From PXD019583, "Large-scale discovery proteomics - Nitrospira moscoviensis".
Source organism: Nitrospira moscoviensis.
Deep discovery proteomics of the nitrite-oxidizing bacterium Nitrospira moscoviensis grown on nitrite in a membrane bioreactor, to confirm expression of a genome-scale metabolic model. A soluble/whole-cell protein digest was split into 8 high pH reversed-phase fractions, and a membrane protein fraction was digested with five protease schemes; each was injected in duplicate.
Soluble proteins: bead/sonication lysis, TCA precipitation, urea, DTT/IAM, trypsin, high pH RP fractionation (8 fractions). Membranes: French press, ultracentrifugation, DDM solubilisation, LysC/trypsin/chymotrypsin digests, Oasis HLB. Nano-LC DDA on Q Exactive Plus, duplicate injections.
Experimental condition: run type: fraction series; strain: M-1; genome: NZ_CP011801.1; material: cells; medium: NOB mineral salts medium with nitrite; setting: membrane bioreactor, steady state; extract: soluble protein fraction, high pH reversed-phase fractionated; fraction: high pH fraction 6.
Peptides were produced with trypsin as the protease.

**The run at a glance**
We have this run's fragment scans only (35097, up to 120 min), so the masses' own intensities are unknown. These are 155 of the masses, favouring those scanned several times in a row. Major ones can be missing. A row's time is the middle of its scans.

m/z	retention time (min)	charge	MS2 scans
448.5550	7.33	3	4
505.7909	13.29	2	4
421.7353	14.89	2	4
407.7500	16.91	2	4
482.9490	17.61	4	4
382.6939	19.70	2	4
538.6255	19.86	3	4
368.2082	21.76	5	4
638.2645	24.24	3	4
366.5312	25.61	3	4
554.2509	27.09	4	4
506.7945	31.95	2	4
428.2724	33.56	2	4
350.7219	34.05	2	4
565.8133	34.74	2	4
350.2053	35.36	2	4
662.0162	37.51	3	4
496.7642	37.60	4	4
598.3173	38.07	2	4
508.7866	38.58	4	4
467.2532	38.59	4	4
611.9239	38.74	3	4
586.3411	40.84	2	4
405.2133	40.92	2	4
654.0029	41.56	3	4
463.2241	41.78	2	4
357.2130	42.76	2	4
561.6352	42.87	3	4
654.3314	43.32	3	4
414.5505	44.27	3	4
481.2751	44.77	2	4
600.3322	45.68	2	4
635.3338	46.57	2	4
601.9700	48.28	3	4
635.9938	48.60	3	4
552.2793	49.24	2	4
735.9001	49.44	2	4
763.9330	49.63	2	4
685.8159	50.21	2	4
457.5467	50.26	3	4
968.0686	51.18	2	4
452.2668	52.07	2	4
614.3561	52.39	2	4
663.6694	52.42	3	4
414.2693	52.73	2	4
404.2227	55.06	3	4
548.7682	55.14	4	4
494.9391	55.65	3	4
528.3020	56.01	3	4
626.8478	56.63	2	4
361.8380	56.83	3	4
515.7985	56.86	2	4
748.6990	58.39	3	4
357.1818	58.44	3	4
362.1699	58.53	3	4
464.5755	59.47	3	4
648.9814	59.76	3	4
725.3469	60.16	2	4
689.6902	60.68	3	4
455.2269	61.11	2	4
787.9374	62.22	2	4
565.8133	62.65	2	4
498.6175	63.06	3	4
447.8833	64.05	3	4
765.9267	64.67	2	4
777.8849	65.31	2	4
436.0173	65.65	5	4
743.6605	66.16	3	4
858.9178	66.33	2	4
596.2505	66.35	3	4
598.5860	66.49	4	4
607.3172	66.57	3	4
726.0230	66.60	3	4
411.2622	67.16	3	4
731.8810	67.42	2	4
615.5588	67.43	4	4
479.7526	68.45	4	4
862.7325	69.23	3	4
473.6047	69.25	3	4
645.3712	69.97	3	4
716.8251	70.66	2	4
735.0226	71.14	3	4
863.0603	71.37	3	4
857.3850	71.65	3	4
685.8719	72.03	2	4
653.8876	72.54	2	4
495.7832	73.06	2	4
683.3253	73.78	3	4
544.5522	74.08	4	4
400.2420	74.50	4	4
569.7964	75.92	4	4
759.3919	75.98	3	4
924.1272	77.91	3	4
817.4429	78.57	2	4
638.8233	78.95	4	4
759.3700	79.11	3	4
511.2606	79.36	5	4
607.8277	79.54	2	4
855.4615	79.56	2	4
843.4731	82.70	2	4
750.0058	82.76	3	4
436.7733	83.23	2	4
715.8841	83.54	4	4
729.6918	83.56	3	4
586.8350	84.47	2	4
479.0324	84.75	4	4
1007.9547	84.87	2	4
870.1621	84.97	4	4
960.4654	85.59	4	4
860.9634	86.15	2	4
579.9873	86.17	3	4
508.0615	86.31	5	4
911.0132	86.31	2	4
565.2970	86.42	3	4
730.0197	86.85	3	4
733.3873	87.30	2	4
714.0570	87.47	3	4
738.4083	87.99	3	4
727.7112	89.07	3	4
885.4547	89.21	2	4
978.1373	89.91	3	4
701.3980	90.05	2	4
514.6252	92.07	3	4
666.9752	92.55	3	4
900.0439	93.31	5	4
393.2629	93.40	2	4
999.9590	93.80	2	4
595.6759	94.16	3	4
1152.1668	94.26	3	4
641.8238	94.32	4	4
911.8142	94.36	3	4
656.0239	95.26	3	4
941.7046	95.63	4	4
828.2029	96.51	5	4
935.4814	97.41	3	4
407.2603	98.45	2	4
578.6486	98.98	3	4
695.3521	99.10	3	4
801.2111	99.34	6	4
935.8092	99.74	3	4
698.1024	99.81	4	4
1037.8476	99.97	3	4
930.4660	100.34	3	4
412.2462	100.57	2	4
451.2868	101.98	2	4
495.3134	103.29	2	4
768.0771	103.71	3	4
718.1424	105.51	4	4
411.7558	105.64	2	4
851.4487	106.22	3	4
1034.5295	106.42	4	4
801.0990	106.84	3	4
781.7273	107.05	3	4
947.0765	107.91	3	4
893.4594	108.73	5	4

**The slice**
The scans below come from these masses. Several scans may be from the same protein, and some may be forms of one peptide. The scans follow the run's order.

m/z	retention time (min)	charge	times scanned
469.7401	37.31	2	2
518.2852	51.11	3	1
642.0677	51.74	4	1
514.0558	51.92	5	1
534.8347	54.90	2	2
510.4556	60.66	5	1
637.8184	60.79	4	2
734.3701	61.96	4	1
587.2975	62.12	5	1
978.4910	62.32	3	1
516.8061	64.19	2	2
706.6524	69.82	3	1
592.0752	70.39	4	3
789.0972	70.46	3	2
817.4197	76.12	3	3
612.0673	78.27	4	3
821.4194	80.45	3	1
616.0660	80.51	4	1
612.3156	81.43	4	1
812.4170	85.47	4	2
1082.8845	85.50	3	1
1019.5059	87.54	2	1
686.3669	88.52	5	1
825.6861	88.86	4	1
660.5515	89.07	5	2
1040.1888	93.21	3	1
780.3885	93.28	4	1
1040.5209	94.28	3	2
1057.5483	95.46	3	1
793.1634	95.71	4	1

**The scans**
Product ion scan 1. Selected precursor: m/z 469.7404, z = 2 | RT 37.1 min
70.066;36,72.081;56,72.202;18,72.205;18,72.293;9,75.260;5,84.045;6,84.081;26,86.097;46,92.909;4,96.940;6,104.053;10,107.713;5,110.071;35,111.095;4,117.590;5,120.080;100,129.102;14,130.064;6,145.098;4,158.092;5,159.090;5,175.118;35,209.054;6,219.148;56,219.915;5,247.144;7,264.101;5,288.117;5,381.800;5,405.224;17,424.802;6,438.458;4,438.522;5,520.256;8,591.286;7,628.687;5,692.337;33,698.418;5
Top candidate: FVTADMVR
Confidence: 99%
From: Bifunctional protein FolD (folD, A0A0K2G8C4)
Labelled peaks: 175.118 (y(1)) | 405.224 (y(3)) | 520.256 (y(4)) | 591.286 (y(5)) | 692.337 (y(6)) | 247.144 (b(2)) | 158.092 (y(1)-NH3) | 219.148 (a(2)) | 288.117 (internal TAD) | 72.081 (immonium V) | 104.053 (immonium M) | 120.080 (immonium F)

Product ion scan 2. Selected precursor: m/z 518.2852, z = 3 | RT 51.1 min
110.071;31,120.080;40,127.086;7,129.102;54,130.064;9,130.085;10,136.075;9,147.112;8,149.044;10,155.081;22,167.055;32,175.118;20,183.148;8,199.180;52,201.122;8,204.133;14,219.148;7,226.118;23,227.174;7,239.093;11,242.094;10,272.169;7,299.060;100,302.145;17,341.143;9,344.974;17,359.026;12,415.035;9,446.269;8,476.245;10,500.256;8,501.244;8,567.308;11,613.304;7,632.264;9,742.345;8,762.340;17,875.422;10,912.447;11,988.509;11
Top candidate: LIPGFIAVEHSGGAGK
Confidence: 90%
From: Putative TonB-dependent receptor (NITMOv2_0566, A0A0K2G8T2)
Labelled peaks: 147.112 (y(1)) | 204.133 (y(2)) | 476.245 (y(6)) | 613.304 (y(7)) | 742.345 (y(8)) | 912.447 (y(10)) | 227.174 (b(2)) | 129.102 (y(1)-H2O) | 130.085 (y(1)-NH3) | 199.180 (a(2)) | 110.071 (immonium H) | 120.080 (immonium F)

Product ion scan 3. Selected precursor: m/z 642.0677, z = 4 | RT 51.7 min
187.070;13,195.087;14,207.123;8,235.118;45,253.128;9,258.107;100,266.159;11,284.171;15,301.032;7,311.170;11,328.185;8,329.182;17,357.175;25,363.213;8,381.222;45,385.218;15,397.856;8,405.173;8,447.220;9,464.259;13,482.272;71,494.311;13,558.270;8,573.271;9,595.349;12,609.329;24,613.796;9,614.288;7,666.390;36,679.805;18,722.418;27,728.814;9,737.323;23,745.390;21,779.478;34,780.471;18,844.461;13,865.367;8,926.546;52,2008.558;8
Top candidate: HGVM(ox)TTIHSYTNDQQLLDLPHK at M+1
Confidence: 90%
From: Glyceraldehyde-3-phosphate dehydrogenase (gapA, A0A0K2G8Y1)
Labelled peaks: 284.171 (y(2)) | 381.222 (y(3)) | 494.311 (y(4)) | 609.329 (y(5)) | 722.418 (y(6)) | 195.087 (b(2)) | 447.220 (b(8)^2) | 679.805 (b(12)^2) | 737.323 (b(13)^2) | 865.367 (b(15)^2) | 363.213 (y(3)-H2O) | 613.796 (b(11)-H2O^2) | 728.814 (b(13)-NH3^2) | 266.159 (a(3))

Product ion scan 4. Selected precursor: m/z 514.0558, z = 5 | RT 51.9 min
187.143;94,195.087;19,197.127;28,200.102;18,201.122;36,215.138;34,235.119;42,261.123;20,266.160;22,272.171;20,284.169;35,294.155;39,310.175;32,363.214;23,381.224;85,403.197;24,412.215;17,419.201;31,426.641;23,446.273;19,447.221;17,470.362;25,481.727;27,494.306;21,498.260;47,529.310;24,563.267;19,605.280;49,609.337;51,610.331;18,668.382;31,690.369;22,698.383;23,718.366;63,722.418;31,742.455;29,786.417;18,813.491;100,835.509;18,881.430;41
Top candidate: HGVM(ox)TTIHSYTNDQQLLDLPHK at M+2
Confidence: 85%
Other candidates: other, 15%
From: Glyceraldehyde-3-phosphate dehydrogenase (gapA, A0A0K2G8Y1)
Labelled peaks: 284.169 (y(2)) | 381.224 (y(3)) | 494.306 (y(4)) | 609.337 (y(5)) | 722.418 (y(6)) | 835.509 (y(7)) | 195.087 (b(2)) | 294.155 (b(3)) | 447.221 (b(8)^2) | 363.214 (y(3)-H2O) | 481.727 (b(9)-H2O^2) | 563.267 (b(10)-H2O^2) | 266.160 (a(3))

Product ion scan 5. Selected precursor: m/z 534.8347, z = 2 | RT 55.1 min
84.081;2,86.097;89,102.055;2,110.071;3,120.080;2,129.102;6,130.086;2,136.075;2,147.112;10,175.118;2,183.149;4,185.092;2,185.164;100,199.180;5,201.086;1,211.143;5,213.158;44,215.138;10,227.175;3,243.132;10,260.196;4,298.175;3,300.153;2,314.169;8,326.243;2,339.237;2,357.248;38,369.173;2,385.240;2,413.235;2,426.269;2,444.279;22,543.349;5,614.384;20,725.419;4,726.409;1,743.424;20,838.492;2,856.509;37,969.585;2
Top candidate: VILEAVSPLK
Confidence: 99%
From: Bifunctional protein FolD (folD, A0A0K2G8C4)
Labelled peaks: 147.112 (y(1)) | 260.196 (y(2)) | 357.248 (y(3)) | 444.279 (y(4)) | 543.349 (y(5)) | 614.384 (y(6)) | 743.424 (y(7)) | 856.509 (y(8)) | 969.585 (y(9)) | 213.158 (b(2)) | 326.243 (b(3)) | 129.102 (y(1)-H2O) | 130.086 (y(1)-NH3) | 339.237 (y(3)-H2O) | 426.269 (y(4)-H2O) | 725.419 (y(7)-H2O) | 838.492 (y(8)-H2O) | 185.164 (a(2)) | 183.149 (internal PL-CO) | 185.092 (internal SP) | 199.180 (internal IL-CO) | 201.086 (internal EA) | 211.143 (internal PL) | 215.138 (internal LE-CO) | 227.175 (internal IL) | 243.132 (internal LE) | 298.175 (internal SPL) | 300.153 (internal EAV) | 314.169 (internal LEA) | 413.235 (internal LEAV) | 84.081 (immonium K-NH3) | 86.097 (immonium L/I) | 102.055 (immonium E)

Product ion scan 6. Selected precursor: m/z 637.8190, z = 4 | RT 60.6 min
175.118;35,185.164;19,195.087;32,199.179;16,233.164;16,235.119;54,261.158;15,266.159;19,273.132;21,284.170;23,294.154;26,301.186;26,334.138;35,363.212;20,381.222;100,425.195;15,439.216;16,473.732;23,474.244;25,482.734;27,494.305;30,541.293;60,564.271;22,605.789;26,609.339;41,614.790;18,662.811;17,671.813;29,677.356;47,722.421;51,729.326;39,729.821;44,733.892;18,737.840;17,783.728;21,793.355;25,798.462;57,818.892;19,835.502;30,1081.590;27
Top candidate: HGVMTTIHSYTNDQQLLDLPHK
Confidence: 99%
From: Glyceraldehyde-3-phosphate dehydrogenase (gapA, A0A0K2G8Y1)
Labelled peaks: 284.170 (y(2)) | 381.222 (y(3)) | 494.305 (y(4)) | 609.339 (y(5)) | 722.421 (y(6)) | 835.502 (y(7)) | 195.087 (b(2)) | 294.154 (b(3)) | 425.195 (b(4)) | 439.216 (b(8)^2) | 482.734 (b(9)^2) | 564.271 (b(10)^2) | 614.790 (b(11)^2) | 671.813 (b(12)^2) | 729.326 (b(13)^2) | 793.355 (b(14)^2) | 363.212 (y(3)-H2O) | 473.732 (b(9)-H2O^2) | 605.789 (b(11)-H2O^2) | 662.811 (b(12)-H2O^2) | 266.159 (a(3)) | 235.119 (internal PH) | 729.821 (b(13)^2 iso1)

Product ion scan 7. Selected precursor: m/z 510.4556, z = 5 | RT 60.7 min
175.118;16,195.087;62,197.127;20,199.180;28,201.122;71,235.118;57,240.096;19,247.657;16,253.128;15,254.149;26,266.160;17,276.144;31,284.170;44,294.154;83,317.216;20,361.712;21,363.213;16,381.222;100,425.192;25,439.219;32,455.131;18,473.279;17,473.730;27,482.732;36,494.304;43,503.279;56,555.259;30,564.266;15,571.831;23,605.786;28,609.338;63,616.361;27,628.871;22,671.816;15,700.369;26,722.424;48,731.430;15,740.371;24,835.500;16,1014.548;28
The same neutral mass as scan 6, at another charge and at about the same time. The peaks in common include that scan's b(10)^2, b(12)^2, y(2), y(3), y(4), y(5), y(6) and y(7).
Top candidate: HGVMTTIHSYTNDQQLLDLPHK
Confidence: 99%
From: Glyceraldehyde-3-phosphate dehydrogenase (gapA, A0A0K2G8Y1)
Labelled peaks: 284.170 (y(2)) | 381.222 (y(3)) | 494.304 (y(4)) | 247.657 (y(4)^2) | 609.338 (y(5)) | 722.424 (y(6)) | 361.712 (y(6)^2) | 835.500 (y(7)) | 195.087 (b(2)) | 294.154 (b(3)) | 425.192 (b(4)) | 740.371 (b(7)) | 439.219 (b(8)^2) | 482.732 (b(9)^2) | 564.266 (b(10)^2) | 671.816 (b(12)^2) | 363.213 (y(3)-H2O) | 473.279 (y(8)-H2O^2) | 276.144 (b(3)-H2O) | 473.730 (b(9)-H2O^2) | 555.259 (b(10)-H2O^2) | 605.786 (b(11)-H2O^2) | 266.160 (a(3)) | 235.118 (internal PH)
Further peaks fit a co-eluting peptide: ASILKGVNQLADAVK, charge 3, m/z 509.63; its peaks: 317.216 (y(3)) | 503.279 (y(5)) | 616.361 (y(6)) | 1014.548 (y(10))

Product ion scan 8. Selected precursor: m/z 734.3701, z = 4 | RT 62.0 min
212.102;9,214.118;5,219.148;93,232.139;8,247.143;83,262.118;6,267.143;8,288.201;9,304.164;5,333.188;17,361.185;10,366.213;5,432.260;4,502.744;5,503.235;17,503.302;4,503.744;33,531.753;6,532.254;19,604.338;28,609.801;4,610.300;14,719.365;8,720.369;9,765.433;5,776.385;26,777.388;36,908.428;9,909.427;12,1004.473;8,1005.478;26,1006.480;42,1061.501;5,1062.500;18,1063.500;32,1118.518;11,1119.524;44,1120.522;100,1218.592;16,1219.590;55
Top candidate: no confident match

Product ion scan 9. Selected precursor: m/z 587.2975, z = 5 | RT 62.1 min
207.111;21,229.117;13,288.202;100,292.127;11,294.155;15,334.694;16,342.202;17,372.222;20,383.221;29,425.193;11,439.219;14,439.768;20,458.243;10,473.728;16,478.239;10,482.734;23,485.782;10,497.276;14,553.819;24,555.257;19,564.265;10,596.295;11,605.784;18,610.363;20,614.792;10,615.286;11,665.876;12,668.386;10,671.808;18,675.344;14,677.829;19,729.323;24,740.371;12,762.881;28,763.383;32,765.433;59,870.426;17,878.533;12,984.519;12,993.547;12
Compared with scan 6, this peptide measures about 384.20 Da heavier. Shared peaks include scan 6's b(3), b(4), b(8)^2, b(9)^2, b(10)^2, b(11)^2, b(12)^2 and b(13)^2. Moved by the same mass: that scan's y(2) to 668.386 (y(5) here), y(3) to 765.433 (y(6) here), y(5) to 993.547 (y(8) here).
Top candidate: HGVMTTIHSYTNDQQLLDLPHKDLR
Confidence: 99%
From: Glyceraldehyde-3-phosphate dehydrogenase (gapA, A0A0K2G8Y1)
Labelled peaks: 288.202 (y(2)) | 668.386 (y(5)) | 334.694 (y(5)^2) | 765.433 (y(6)) | 383.221 (y(6)^2) | 439.768 (y(7)^2) | 993.547 (y(8)) | 497.276 (y(8)^2) | 553.819 (y(9)^2) | 610.363 (y(10)^2) | 294.155 (b(3)) | 425.193 (b(4)) | 740.371 (b(7)) | 439.219 (b(8)^2) | 482.734 (b(9)^2) | 564.265 (b(10)^2) | 614.792 (b(11)^2) | 671.808 (b(12)^2) | 729.323 (b(13)^2) | 665.876 (y(11)-NH3^2) | 473.728 (b(9)-H2O^2) | 555.257 (b(10)-H2O^2) | 605.784 (b(11)-H2O^2) | 229.117 (internal LD) | 342.202 (internal LLD) | 478.239 (internal PHKD)

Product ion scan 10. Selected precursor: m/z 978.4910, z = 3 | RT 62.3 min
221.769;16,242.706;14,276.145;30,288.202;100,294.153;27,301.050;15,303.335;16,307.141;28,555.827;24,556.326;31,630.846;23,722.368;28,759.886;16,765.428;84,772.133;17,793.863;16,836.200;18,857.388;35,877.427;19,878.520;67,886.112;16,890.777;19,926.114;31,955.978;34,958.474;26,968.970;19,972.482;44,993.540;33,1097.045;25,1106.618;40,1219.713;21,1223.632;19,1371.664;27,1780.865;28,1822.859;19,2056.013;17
Top candidate: HGVMTTIHSYTNDQQLLDLPHKDLR at M+1
Confidence: 90%
From: Glyceraldehyde-3-phosphate dehydrogenase (gapA, A0A0K2G8Y1)
Labelled peaks: 288.202 (y(2)) | 765.428 (y(6)) | 878.520 (y(7)) | 993.540 (y(8)) | 1106.618 (y(9)) | 1219.713 (y(10)) | 2056.013 (y(17)) | 1097.045 (y(18)^2) | 294.153 (b(3)) | 877.427 (b(8)) | 857.388 (b(15)^2) | 276.145 (b(3)-H2O) | 722.368 (b(7)-H2O) | 972.482 (parent-NH3^3)

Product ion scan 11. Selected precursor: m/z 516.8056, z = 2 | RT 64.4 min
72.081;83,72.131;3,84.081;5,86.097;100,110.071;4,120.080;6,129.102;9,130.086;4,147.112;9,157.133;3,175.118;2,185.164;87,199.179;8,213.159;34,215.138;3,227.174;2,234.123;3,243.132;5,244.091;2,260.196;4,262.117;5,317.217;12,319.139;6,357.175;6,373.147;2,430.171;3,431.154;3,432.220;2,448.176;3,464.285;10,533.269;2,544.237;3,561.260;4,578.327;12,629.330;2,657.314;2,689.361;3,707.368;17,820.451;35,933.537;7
Top candidate: VLLENFGIK
Confidence: 99%
From: Glyceraldehyde-3-phosphate dehydrogenase (gapA, A0A0K2G8Y1)
Labelled peaks: 147.112 (y(1)) | 260.196 (y(2)) | 317.217 (y(3)) | 464.285 (y(4)) | 578.327 (y(5)) | 707.368 (y(6)) | 820.451 (y(7)) | 933.537 (y(8)) | 213.159 (b(2)) | 129.102 (y(1)-H2O) | 130.086 (y(1)-NH3) | 689.361 (y(6)-H2O) | 185.164 (a(2)) | 199.179 (internal LL-CO) | 215.138 (internal LE-CO) | 227.174 (internal LL) | 234.123 (internal NF-CO) | 243.132 (internal LE) | 244.091 (internal EN) | 262.117 (internal NF) | 319.139 (internal NFG) | 357.175 (internal LEN) | 432.220 (internal NFGI) | 72.081 (immonium V) | 84.081 (immonium K-NH3) | 86.097 (immonium L/I) | 120.080 (immonium F)

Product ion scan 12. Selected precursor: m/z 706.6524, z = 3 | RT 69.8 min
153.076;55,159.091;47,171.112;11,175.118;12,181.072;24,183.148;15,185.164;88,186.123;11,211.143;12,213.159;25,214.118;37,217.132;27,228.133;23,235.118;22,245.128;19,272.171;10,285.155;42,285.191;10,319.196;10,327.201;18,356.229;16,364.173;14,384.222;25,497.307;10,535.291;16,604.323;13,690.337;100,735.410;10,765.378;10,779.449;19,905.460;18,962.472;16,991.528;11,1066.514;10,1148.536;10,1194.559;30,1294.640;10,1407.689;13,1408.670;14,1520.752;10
Top candidate: unassigned
Seems to contain ions of: IVGGVAVINVGAATETEMKEK, charge 3, m/z 706.05; its peaks: 213.159 (b(2)) | 327.201 (b(4)) | 497.307 (b(6)) | 535.291 (y(4)) | 765.378 (y(6)) | 1066.514 (y(9)) | 1194.559 (y(11))

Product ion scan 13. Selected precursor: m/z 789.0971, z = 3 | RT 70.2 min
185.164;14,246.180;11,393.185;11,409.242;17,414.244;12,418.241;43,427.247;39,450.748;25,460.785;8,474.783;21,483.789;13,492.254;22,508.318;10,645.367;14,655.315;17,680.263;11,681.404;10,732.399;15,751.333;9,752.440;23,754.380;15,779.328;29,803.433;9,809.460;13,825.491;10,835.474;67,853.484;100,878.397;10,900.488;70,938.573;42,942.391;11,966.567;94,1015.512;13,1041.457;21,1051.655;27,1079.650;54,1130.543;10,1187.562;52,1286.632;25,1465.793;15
Top candidate: SGIRPGLATILVGDDPASHVYVK
Confidence: 99%
From: Bifunctional protein FolD (folD, A0A0K2G8C4)
Labelled peaks: 246.180 (y(2)) | 409.242 (y(3)) | 645.367 (y(5)) | 732.399 (y(6)) | 803.433 (y(7)) | 900.488 (y(8)) | 450.748 (y(8)^2) | 1015.512 (y(9)) | 1130.543 (y(10)) | 1187.562 (y(11)) | 1286.632 (y(12)) | 414.244 (b(4)) | 681.404 (b(7)) | 752.440 (b(8)) | 853.484 (b(9)) | 427.247 (b(9)^2) | 966.567 (b(10)) | 483.789 (b(10)^2) | 1079.650 (b(11)) | 1465.793 (b(15)) | 835.474 (b(9)-H2O) | 418.241 (b(9)-H2O^2) | 474.783 (b(10)-H2O^2) | 825.491 (a(9)) | 938.573 (a(10)) | 1051.655 (a(11)) | 393.185 (internal PASH) | 492.254 (internal PASHV) | 655.315 (internal PASHVY)

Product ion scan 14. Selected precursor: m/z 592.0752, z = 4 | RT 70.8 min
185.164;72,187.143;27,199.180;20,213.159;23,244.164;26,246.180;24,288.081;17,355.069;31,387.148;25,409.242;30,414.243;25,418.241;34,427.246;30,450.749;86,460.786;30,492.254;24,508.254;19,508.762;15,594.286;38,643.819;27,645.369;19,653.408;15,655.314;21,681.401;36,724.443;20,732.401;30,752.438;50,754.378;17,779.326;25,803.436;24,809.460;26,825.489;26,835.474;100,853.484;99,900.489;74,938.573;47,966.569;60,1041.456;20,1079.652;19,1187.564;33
The same neutral mass as scan 13, in a different charge state. The peaks in common include scan 13's y(2), y(3), y(5), y(6), y(7), y(8), y(8)^2 and y(11).
Top candidate: SGIRPGLATILVGDDPASHVYVK
Confidence: 99%
From: Bifunctional protein FolD (folD, A0A0K2G8C4)
Labelled peaks: 246.180 (y(2)) | 409.242 (y(3)) | 645.369 (y(5)) | 732.401 (y(6)) | 803.436 (y(7)) | 900.489 (y(8)) | 450.749 (y(8)^2) | 1187.564 (y(11)) | 594.286 (y(11)^2) | 643.819 (y(12)^2) | 414.243 (b(4)) | 681.401 (b(7)) | 752.438 (b(8)) | 853.484 (b(9)) | 427.246 (b(9)^2) | 966.569 (b(10)) | 1079.652 (b(11)) | 835.474 (b(9)-H2O) | 418.241 (b(9)-H2O^2) | 653.408 (a(7)) | 724.443 (a(8)) | 825.489 (a(9)) | 938.573 (a(10)) | 185.164 (internal LV-CO) | 213.159 (internal LV) | 288.081 (internal GDD) | 387.148 (internal VGDD) | 492.254 (internal PASHV) | 655.314 (internal PASHVY)

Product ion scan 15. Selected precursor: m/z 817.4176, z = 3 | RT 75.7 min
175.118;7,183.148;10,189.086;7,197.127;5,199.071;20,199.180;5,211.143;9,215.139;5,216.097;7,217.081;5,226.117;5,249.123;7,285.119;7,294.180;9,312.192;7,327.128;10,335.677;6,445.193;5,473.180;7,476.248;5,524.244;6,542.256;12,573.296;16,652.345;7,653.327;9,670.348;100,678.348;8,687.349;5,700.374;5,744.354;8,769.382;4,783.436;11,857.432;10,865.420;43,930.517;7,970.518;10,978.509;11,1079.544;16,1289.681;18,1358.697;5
Top candidate: GNIKDTDLITSNTFFLPPSNQK
Confidence: 90%
From: Putative Lipoprotein, TraT related (NITMOv2_4833, A0A0K2GJT5)
Labelled peaks: 476.248 (y(4)) | 573.296 (y(5)) | 670.348 (y(6)) | 335.677 (y(6)^2) | 783.436 (y(7)) | 930.517 (y(8)) | 744.354 (b(7)) | 857.432 (b(8)) | 970.518 (b(9)) | 687.349 (b(13)^2) | 652.345 (y(6)-H2O) | 653.327 (y(6)-NH3) | 678.348 (b(13)-H2O^2) | 1079.544 (b(20)-H2O^2) | 183.148 (internal LP-CO) | 189.086 (internal TS) | 197.127 (internal IT-H2O) | 199.071 (internal DT-H2O) | 211.143 (internal LP) | 215.139 (internal IT) | 216.097 (internal NT) | 217.081 (internal DT) | 249.123 (internal TF) | 445.193 (internal DTDL) | 524.244 (internal PPSNQ)

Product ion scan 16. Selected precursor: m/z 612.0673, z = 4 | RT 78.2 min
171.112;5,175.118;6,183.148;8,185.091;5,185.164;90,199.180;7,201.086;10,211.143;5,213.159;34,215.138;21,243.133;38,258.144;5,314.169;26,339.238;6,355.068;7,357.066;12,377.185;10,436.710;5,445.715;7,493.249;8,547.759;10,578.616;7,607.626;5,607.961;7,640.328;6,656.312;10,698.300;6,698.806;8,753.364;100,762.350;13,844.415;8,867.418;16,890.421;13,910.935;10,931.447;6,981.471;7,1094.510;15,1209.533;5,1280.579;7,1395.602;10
Top candidate: VILEAVSPLKDADGFHPYNFGR
Confidence: 99%
From: Bifunctional protein FolD (folD, A0A0K2G8C4)
Labelled peaks: 175.118 (y(1)) | 493.249 (y(4)) | 656.312 (y(5)) | 753.364 (y(6)) | 377.185 (y(6)^2) | 890.421 (y(7)) | 445.715 (y(7)^2) | 1094.510 (y(9)) | 547.759 (y(9)^2) | 1209.533 (y(10)) | 1280.579 (y(11)) | 1395.602 (y(12)) | 698.300 (y(12)^2) | 762.350 (y(13)^2) | 867.418 (y(15)^2) | 578.616 (y(15)^3) | 910.935 (y(16)^2) | 607.626 (y(16)^3) | 213.159 (b(2)) | 185.164 (a(2)) | 171.112 (internal AV) | 183.148 (internal PL-CO) | 185.091 (internal SP) | 201.086 (internal EA) | 211.143 (internal PL) | 215.138 (internal LE-CO) | 243.133 (internal LE) | 258.144 (internal AVS) | 314.169 (internal LEA) | 339.238 (internal PLK) | 640.328 (internal PLKDAD) | 607.961 (y(16)^3 iso1) | 698.806 (y(12)^2 iso1)

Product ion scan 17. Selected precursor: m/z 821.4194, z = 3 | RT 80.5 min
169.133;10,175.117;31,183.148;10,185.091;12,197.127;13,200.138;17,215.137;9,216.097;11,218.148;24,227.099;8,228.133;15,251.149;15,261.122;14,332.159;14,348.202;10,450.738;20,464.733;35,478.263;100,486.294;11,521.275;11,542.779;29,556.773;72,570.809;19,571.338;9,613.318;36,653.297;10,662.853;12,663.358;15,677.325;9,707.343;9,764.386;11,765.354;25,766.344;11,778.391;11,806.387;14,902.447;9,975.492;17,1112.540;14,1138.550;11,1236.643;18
Top candidate: PSPPDRDPLHIVMAASEAVPYAK at M+1
Confidence: 90%
From: Glycogen synthase (glgA, A0A0K2GFS6)
Labelled peaks: 218.148 (y(2)) | 478.263 (y(4)) | 1236.643 (y(12)) | 185.091 (b(2)) | 765.354 (b(7)) | 975.492 (b(9)) | 1112.540 (b(10)) | 556.773 (b(10)^2) | 613.318 (b(11)^2) | 662.853 (b(12)^2) | 200.138 (y(2)-H2O) | 169.133 (internal VP-CO) | 197.127 (internal VP) | 251.149 (internal LH) | 261.122 (internal PY) | 332.159 (internal PYA) | 348.202 (internal PLH) | 663.358 (b(12)^2 iso1)

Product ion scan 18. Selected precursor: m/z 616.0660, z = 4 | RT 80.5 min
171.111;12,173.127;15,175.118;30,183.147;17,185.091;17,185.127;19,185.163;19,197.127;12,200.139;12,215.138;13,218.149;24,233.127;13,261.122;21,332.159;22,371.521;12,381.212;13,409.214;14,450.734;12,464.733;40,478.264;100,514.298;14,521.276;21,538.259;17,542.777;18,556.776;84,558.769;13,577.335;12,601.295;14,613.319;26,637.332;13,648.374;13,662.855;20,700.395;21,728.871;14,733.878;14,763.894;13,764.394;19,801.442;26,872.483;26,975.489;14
Top candidate: PSPPDRDPLHIVMAASEAVPYAK
Confidence: 99%
From: Glycogen synthase (glgA, A0A0K2GFS6)
Labelled peaks: 218.149 (y(2)) | 381.212 (y(3)) | 478.264 (y(4)) | 577.335 (y(5)) | 648.374 (y(6)) | 185.091 (b(2)) | 975.489 (b(9)) | 556.776 (b(10)^2) | 371.521 (b(10)^3) | 613.319 (b(11)^2) | 409.214 (b(11)^3) | 662.855 (b(12)^2) | 763.894 (b(14)^2) | 200.139 (y(2)-H2O) | 171.111 (internal AV) | 197.127 (internal VP) | 233.127 (internal PY-CO) | 261.122 (internal PY) | 332.159 (internal PYA) | 764.394 (b(14)^2 iso1)

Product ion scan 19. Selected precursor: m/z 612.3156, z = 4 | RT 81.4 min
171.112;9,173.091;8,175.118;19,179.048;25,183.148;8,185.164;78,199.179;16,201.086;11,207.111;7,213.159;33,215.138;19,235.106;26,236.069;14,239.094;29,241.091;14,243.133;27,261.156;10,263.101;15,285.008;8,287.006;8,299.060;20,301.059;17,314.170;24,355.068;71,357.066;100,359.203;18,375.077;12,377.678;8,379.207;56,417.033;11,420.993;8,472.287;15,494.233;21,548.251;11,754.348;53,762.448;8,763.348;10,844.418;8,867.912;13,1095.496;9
Relative to scan 16, the neutral mass is about 0.99 Da heavier. Shared peaks include that scan's b(2) and y(1). Moved by the same mass, divided by the ion's charge: scan 16's y(4) to 494.233, y(6) to 754.348, y(6)^2 to 377.678, y(9) to 1095.496, y(9)^2 to 548.251.
Top candidate: VILEAVSPLKDADGFHPYN(deam)FGR
Confidence: 90%
From: Bifunctional protein FolD (folD, A0A0K2G8C4)
Labelled peaks: 175.118 (y(1)) | 379.207 (y(3)) | 494.233 (y(4)) | 754.348 (y(6)) | 377.678 (y(6)^2) | 1095.496 (y(9)) | 548.251 (y(9)^2) | 867.912 (y(15)^2) | 213.159 (b(2)) | 185.164 (a(2)) | 314.170 (internal LEA)

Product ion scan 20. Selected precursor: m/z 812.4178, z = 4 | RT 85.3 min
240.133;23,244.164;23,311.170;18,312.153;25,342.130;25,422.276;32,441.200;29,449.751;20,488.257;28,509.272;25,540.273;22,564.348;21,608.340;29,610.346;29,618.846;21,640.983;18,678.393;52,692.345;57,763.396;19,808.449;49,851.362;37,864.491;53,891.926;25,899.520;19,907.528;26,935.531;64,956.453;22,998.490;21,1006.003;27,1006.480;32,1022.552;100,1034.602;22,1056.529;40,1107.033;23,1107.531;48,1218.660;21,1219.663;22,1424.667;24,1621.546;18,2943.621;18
Top candidate: VPTPNVSLVDLTVETEKDC(cam)DVASVNAAFKK
Confidence: 98%
From: Glyceraldehyde-3-phosphate dehydrogenase (gapA, A0A0K2G8Y1)
Labelled peaks: 422.276 (y(3)) | 564.348 (y(5)) | 678.393 (y(6)) | 864.491 (y(8)) | 935.531 (y(9)) | 1034.602 (y(10)) | 1424.667 (y(13)) | 891.926 (y(16)^2) | 956.453 (y(17)^2) | 1006.003 (y(18)^2) | 1056.529 (y(19)^2) | 509.272 (b(5)) | 608.340 (b(6)) | 808.449 (b(8)) | 907.528 (b(9)) | 1022.552 (b(10)) | 1107.033 (b(20)^2) | 1218.660 (b(12)-H2O) | 1219.663 (b(12)-NH3) | 311.170 (internal PNV) | 1107.531 (b(20)^2 iso1)

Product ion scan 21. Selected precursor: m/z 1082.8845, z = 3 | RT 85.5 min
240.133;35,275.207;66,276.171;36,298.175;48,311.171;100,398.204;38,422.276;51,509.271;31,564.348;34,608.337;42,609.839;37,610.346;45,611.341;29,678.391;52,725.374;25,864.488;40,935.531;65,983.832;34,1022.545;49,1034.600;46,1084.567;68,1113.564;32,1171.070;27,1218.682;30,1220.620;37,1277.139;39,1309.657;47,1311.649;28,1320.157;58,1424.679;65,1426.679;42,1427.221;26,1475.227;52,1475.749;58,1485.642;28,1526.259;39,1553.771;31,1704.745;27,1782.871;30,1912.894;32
Same neutral mass as scan 20, in a different charge state and at about the same time. Recurring here: scan 20's b(10), y(3), y(5), y(6), y(8), y(9), y(10) and y(13).
Top candidate: VPTPNVSLVDLTVETEKDC(cam)DVASVNAAFKK
Confidence: 90%
From: Glyceraldehyde-3-phosphate dehydrogenase (gapA, A0A0K2G8Y1)
Labelled peaks: 275.207 (y(2)) | 422.276 (y(3)) | 564.348 (y(5)) | 678.391 (y(6)) | 864.488 (y(8)) | 935.531 (y(9)) | 1034.600 (y(10)) | 1309.657 (y(12)) | 1424.679 (y(13)) | 1782.871 (y(16)) | 1320.157 (y(24)^2) | 1475.227 (y(27)^2) | 983.832 (y(27)^3) | 298.175 (b(3)) | 509.271 (b(5)) | 608.337 (b(6)) | 1022.545 (b(10)) | 1311.649 (y(24)-NH3^2) | 1218.682 (b(12)-H2O) | 276.171 (internal FK) | 311.171 (internal PNV) | 398.204 (internal PNVS)

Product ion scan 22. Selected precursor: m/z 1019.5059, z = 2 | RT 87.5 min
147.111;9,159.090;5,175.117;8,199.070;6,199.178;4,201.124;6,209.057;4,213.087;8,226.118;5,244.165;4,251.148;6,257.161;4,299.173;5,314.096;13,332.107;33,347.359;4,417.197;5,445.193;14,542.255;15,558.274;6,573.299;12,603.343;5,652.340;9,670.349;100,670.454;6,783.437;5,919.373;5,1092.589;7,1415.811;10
Relative to scan 15, this peptide measures about 412.23 Da lighter. Recurring here: scan 15's y(5), y(6) and y(7). Moved by the same mass: scan 15's b(8) to 445.193 (b(4) here), b(9) to 558.274 (b(5) here).
Top candidate: DTDLITSNTFFLPPSNQK
Confidence: 90%
From: Putative Lipoprotein, TraT related (NITMOv2_4833, A0A0K2GJT5)
Labelled peaks: 147.111 (y(1)) | 573.299 (y(5)) | 670.349 (y(6)) | 783.437 (y(7)) | 332.107 (b(3)) | 445.193 (b(4)) | 558.274 (b(5)) | 257.161 (y(2)-H2O) | 652.340 (y(6)-H2O) | 199.070 (b(2)-H2O) | 314.096 (b(3)-H2O) | 417.197 (a(4))

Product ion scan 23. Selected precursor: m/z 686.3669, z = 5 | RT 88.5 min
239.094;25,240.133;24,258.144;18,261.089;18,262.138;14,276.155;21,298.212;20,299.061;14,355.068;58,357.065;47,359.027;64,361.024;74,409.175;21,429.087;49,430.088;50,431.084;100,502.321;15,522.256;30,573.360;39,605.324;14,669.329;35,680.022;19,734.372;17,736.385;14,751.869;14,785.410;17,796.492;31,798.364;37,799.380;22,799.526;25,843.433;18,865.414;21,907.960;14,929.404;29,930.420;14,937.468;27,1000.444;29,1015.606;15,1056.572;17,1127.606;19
Top candidate: QKAC(cam)ELAGIYVDDHKLPAATTQSELLALIEK at M+2
Confidence: 60%
Other candidates: other, 40%
From: Bifunctional protein FolD (folD, A0A0K2G8C4), if the peptide is right
Labelled peaks: 276.155 (y(2)) | 502.321 (y(4)) | 573.360 (y(5)) | 799.526 (y(7)) | 1015.606 (y(9)) | 258.144 (y(2)-H2O) | 240.133 (b(2)-NH3)

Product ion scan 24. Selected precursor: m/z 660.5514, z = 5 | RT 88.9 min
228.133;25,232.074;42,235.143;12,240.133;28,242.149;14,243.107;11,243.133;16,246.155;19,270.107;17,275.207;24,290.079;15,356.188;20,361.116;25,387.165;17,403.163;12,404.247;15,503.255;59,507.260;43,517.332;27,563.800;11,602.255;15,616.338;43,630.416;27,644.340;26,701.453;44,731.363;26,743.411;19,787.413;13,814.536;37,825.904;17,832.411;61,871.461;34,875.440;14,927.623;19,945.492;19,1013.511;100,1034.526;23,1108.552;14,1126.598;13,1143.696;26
Top candidate: AC(cam)ELAGIYVDDHKLPAATTQSELLALIEKK at M+1
Confidence: 90%
From: Bifunctional protein FolD (folD, A0A0K2G8C4)
Labelled peaks: 275.207 (y(2)) | 404.247 (y(3)) | 517.332 (y(4)) | 630.416 (y(5)) | 701.453 (y(6)) | 814.536 (y(7)) | 927.623 (y(8)) | 1143.696 (y(10)) | 232.074 (b(2)) | 361.116 (b(3)) | 602.255 (b(6)) | 240.133 (internal PAA) | 242.149 (internal LAG) | 403.163 (internal C(cam)EL)

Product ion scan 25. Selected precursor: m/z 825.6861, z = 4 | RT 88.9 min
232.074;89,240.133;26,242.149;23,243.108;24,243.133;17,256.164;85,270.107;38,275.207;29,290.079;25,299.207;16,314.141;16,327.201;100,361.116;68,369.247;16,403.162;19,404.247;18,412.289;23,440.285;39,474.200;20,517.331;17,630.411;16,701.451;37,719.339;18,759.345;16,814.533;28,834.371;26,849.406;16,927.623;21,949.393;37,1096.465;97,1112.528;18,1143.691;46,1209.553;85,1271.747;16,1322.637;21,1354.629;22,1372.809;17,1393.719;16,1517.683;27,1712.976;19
Top candidate: AC(cam)ELAGIYVDDHKLPAATTQSELLALIEKK at M+2
Confidence: 90%
From: Bifunctional protein FolD (folD, A0A0K2G8C4)
Labelled peaks: 275.207 (y(2)) | 404.247 (y(3)) | 517.331 (y(4)) | 630.411 (y(5)) | 701.451 (y(6)) | 814.533 (y(7)) | 927.623 (y(8)) | 1143.691 (y(10)) | 1271.747 (y(11)) | 1372.809 (y(12)) | 1712.976 (y(16)) | 232.074 (b(2)) | 361.116 (b(3)) | 474.200 (b(4)) | 1112.528 (b(21)-H2O^2) | 240.133 (internal PAA) | 242.149 (internal LAG) | 403.162 (internal C(cam)EL)

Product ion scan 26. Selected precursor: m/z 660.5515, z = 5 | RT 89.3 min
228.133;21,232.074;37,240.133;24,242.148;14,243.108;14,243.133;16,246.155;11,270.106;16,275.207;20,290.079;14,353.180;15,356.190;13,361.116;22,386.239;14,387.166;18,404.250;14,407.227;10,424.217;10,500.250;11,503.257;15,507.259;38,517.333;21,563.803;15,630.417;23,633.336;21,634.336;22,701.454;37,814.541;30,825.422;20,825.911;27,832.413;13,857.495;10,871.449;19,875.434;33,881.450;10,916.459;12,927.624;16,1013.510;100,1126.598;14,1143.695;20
Top candidate: AC(cam)ELAGIYVDDHKLPAATTQSELLALIEKK at M+1
Confidence: 85%
Other candidates: other, 15%
From: Bifunctional protein FolD (folD, A0A0K2G8C4)
Labelled peaks: 275.207 (y(2)) | 404.250 (y(3)) | 517.333 (y(4)) | 630.417 (y(5)) | 701.454 (y(6)) | 814.541 (y(7)) | 927.624 (y(8)) | 1143.695 (y(10)) | 232.074 (b(2)) | 361.116 (b(3)) | 386.239 (y(3)-H2O) | 240.133 (internal PAA) | 242.148 (internal LAG)

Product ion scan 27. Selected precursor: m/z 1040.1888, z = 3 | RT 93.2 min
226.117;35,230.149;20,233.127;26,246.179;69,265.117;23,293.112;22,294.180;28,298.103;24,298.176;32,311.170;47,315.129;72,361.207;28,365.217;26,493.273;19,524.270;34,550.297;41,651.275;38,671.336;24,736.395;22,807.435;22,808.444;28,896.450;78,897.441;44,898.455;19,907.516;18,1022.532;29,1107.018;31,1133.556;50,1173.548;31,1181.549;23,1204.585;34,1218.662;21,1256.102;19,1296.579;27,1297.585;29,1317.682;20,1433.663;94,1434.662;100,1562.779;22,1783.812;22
Relative to scan 21, this peptide measures about 128.09 Da lighter. The peaks in common include scan 21's b(3) and b(10). Moved by the same mass: scan 21's y(3) to 294.180 (y(2) here), y(6) to 550.297 (y(5) here), y(8) to 736.395 (y(7) here), y(9) to 807.435 (y(8) here), y(12) to 1181.549 (y(11) here).
Top candidate: VPTPNVSLVDLTVETEKDC(cam)DVASVNAAFK
Confidence: 99%
From: Glyceraldehyde-3-phosphate dehydrogenase (gapA, A0A0K2G8Y1)
Labelled peaks: 294.180 (y(2)) | 365.217 (y(3)) | 550.297 (y(5)) | 736.395 (y(7)) | 807.435 (y(8)) | 1181.549 (y(11)) | 1296.579 (y(12)) | 1783.812 (y(16)) | 1256.102 (y(23)^2) | 298.176 (b(3)) | 808.444 (b(8)) | 907.516 (b(9)) | 1022.532 (b(10)) | 1107.018 (b(20)^2) | 1218.662 (b(12)-H2O) | 311.170 (internal PNV) | 1297.585 (y(12) iso1)

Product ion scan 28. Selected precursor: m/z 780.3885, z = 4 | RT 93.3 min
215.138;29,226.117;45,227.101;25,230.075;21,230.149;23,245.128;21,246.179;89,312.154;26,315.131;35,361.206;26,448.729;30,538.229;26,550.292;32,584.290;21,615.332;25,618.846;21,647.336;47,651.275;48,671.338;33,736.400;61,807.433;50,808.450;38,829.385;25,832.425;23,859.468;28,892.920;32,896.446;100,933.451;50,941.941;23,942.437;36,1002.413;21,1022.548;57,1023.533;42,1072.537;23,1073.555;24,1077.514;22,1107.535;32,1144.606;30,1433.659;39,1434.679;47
The same neutral mass as scan 27, at another charge and at about the same time. Shared peaks include that scan's b(8), b(10), y(5), y(7) and y(8).
Top candidate: VPTPNVSLVDLTVETEKDC(cam)DVASVNAAFK
Confidence: 60%
Other candidates: other, 40%
From: Glyceraldehyde-3-phosphate dehydrogenase (gapA, A0A0K2G8Y1), if the peptide is right
Labelled peaks: 550.292 (y(5)) | 736.400 (y(7)) | 807.433 (y(8)) | 941.941 (y(17)^2) | 808.450 (b(8)) | 1022.548 (b(10)) | 942.437 (y(17)^2 iso1)

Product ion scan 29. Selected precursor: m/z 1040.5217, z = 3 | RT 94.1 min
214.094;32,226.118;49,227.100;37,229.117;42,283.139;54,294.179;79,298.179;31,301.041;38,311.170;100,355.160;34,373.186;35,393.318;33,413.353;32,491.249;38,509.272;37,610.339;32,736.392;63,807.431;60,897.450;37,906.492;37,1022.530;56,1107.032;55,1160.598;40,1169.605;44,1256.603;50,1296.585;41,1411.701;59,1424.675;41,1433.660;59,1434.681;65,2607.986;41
Top candidate: VPTPNVSLVDLTVETEKDC(cam)DVASVNAAFK at M+1
Confidence: 90%
From: Glyceraldehyde-3-phosphate dehydrogenase (gapA, A0A0K2G8Y1)
Labelled peaks: 294.179 (y(2)) | 736.392 (y(7)) | 807.431 (y(8)) | 906.492 (y(9)) | 1296.585 (y(12)) | 1424.675 (y(13)) | 298.179 (b(3)) | 509.272 (b(5)) | 1022.530 (b(10)) | 1107.032 (b(20)^2) | 491.249 (b(5)-H2O) | 311.170 (internal PNV)

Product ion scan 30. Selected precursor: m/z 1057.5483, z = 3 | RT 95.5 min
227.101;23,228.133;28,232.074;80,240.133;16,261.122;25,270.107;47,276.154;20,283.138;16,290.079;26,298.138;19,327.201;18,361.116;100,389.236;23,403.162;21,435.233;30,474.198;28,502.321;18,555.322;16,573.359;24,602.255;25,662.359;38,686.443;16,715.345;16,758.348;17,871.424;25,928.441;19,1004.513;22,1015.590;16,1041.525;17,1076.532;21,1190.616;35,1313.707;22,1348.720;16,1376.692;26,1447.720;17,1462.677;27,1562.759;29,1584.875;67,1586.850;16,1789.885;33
Top candidate: AC(cam)ELAGIYVDDHKLPAATTQSELLALIEK at M+1
Confidence: 90%
From: Bifunctional protein FolD (folD, A0A0K2G8C4)
Labelled peaks: 276.154 (y(2)) | 389.236 (y(3)) | 502.321 (y(4)) | 573.359 (y(5)) | 686.443 (y(6)) | 1015.590 (y(9)) | 1584.875 (y(15)) | 1348.720 (y(25)^2) | 232.074 (b(2)) | 361.116 (b(3)) | 474.198 (b(4)) | 602.255 (b(6)) | 715.345 (b(7)) | 240.133 (internal PAA) | 290.079 (internal C(cam)E) | 403.162 (internal C(cam)EL)

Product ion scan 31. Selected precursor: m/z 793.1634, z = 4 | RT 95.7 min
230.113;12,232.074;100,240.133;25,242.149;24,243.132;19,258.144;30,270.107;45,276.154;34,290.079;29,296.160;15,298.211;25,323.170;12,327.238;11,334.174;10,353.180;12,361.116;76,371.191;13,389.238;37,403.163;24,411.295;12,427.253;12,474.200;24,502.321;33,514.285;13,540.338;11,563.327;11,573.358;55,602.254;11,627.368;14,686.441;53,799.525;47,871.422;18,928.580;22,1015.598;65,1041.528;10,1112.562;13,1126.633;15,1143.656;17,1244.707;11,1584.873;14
Top candidate: AC(cam)ELAGIYVDDHKLPAATTQSELLALIEK
Confidence: 99%
From: Bifunctional protein FolD (folD, A0A0K2G8C4)
Labelled peaks: 276.154 (y(2)) | 389.238 (y(3)) | 502.321 (y(4)) | 573.358 (y(5)) | 686.441 (y(6)) | 799.525 (y(7)) | 1015.598 (y(9)) | 1143.656 (y(10)) | 1244.707 (y(11)) | 1584.873 (y(15)) | 232.074 (b(2)) | 361.116 (b(3)) | 474.200 (b(4)) | 602.254 (b(6)) | 258.144 (y(2)-H2O) | 1126.633 (y(10)-NH3) | 563.327 (y(10)-H2O^2) | 230.113 (internal TQ) | 240.133 (internal PAA) | 242.149 (internal LAG) | 243.132 (internal EL) | 290.079 (internal C(cam)E) | 298.211 (internal LLA) | 334.174 (internal GIY) | 371.191 (internal ELAG) | 403.163 (internal C(cam)EL) | 411.295 (internal LLAL) | 427.253 (internal ELLA)

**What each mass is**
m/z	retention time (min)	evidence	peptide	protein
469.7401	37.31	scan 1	FVTADMVR	folD
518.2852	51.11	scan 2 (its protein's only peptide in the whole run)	LIPGFIAVEHSGGAGK	Putative TonB-dependent receptor (A0A0K2G8T2) (rests on one peptide)
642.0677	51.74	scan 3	HGVM(ox)TTIHSYTNDQQLLDLPHK at M+1	gapA
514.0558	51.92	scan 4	HGVM(ox)TTIHSYTNDQQLLDLPHK at M+2	gapA
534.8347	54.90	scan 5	VILEAVSPLK	folD
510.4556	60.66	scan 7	HGVMTTIHSYTNDQQLLDLPHK	gapA
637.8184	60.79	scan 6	HGVMTTIHSYTNDQQLLDLPHK	gapA
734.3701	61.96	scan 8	unlabelled	-
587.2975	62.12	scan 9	HGVMTTIHSYTNDQQLLDLPHKDLR	gapA
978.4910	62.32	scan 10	HGVMTTIHSYTNDQQLLDLPHKDLR at M+1	gapA
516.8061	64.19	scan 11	VLLENFGIK	gapA
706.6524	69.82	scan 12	unlabelled	-
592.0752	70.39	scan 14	SGIRPGLATILVGDDPASHVYVK	folD
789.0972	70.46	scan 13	SGIRPGLATILVGDDPASHVYVK	folD
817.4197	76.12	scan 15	GNIKDTDLITSNTFFLPPSNQK	Putative Lipoprotein, TraT related (A0A0K2GJT5)
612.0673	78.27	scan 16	VILEAVSPLKDADGFHPYNFGR	folD
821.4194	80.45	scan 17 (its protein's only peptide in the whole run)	PSPPDRDPLHIVMAASEAVPYAK at M+1	glgA (rests on one peptide)
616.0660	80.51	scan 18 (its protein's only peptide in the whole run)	PSPPDRDPLHIVMAASEAVPYAK	glgA (rests on one peptide)
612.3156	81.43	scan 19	VILEAVSPLKDADGFHPYN(deam)FGR	folD
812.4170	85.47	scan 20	VPTPNVSLVDLTVETEKDC(cam)DVASVNAAFKK	gapA
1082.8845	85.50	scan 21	VPTPNVSLVDLTVETEKDC(cam)DVASVNAAFKK	gapA
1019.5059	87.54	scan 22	DTDLITSNTFFLPPSNQK	Putative Lipoprotein, TraT related (A0A0K2GJT5)
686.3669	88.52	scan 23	QKAC(cam)ELAGIYVDDHKLPAATTQSELLALIEK at M+2 (uncertain)	folD, if the peptide is right
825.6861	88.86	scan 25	AC(cam)ELAGIYVDDHKLPAATTQSELLALIEKK at M+2	folD
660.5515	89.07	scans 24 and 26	AC(cam)ELAGIYVDDHKLPAATTQSELLALIEKK at M+1	folD
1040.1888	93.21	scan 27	VPTPNVSLVDLTVETEKDC(cam)DVASVNAAFK	gapA
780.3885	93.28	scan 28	VPTPNVSLVDLTVETEKDC(cam)DVASVNAAFK (uncertain)	gapA, if the peptide is right
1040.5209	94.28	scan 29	VPTPNVSLVDLTVETEKDC(cam)DVASVNAAFK at M+1	gapA
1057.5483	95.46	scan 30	AC(cam)ELAGIYVDDHKLPAATTQSELLALIEK at M+1	folD
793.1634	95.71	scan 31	AC(cam)ELAGIYVDDHKLPAATTQSELLALIEK	folD

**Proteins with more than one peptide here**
- Scans 1, 5, 13, 14, 16, 19, 24, 25, 26, 30 and 31: 6 peptides of Bifunctional protein FolD (folD, A0A0K2G8C4). These scans cover residues 30-52, 57-86, 109-130 and 215-222 of its 286 residues. Scan 23 may belong here too.
- Scans 3, 4, 6, 7, 9, 10, 11, 20, 21, 27 and 29: 5 peptides of Glyceraldehyde-3-phosphate dehydrogenase (gapA, A0A0K2G8Y1). These scans cover residues 163-196 and 234-263 of its 337 residues. Scan 28 may belong here too.
- Scans 15 and 22: 2 peptides of Putative Lipoprotein, TraT related (NITMOv2_4833, A0A0K2GJT5). These scans cover residues 19-40 of its 236 residues.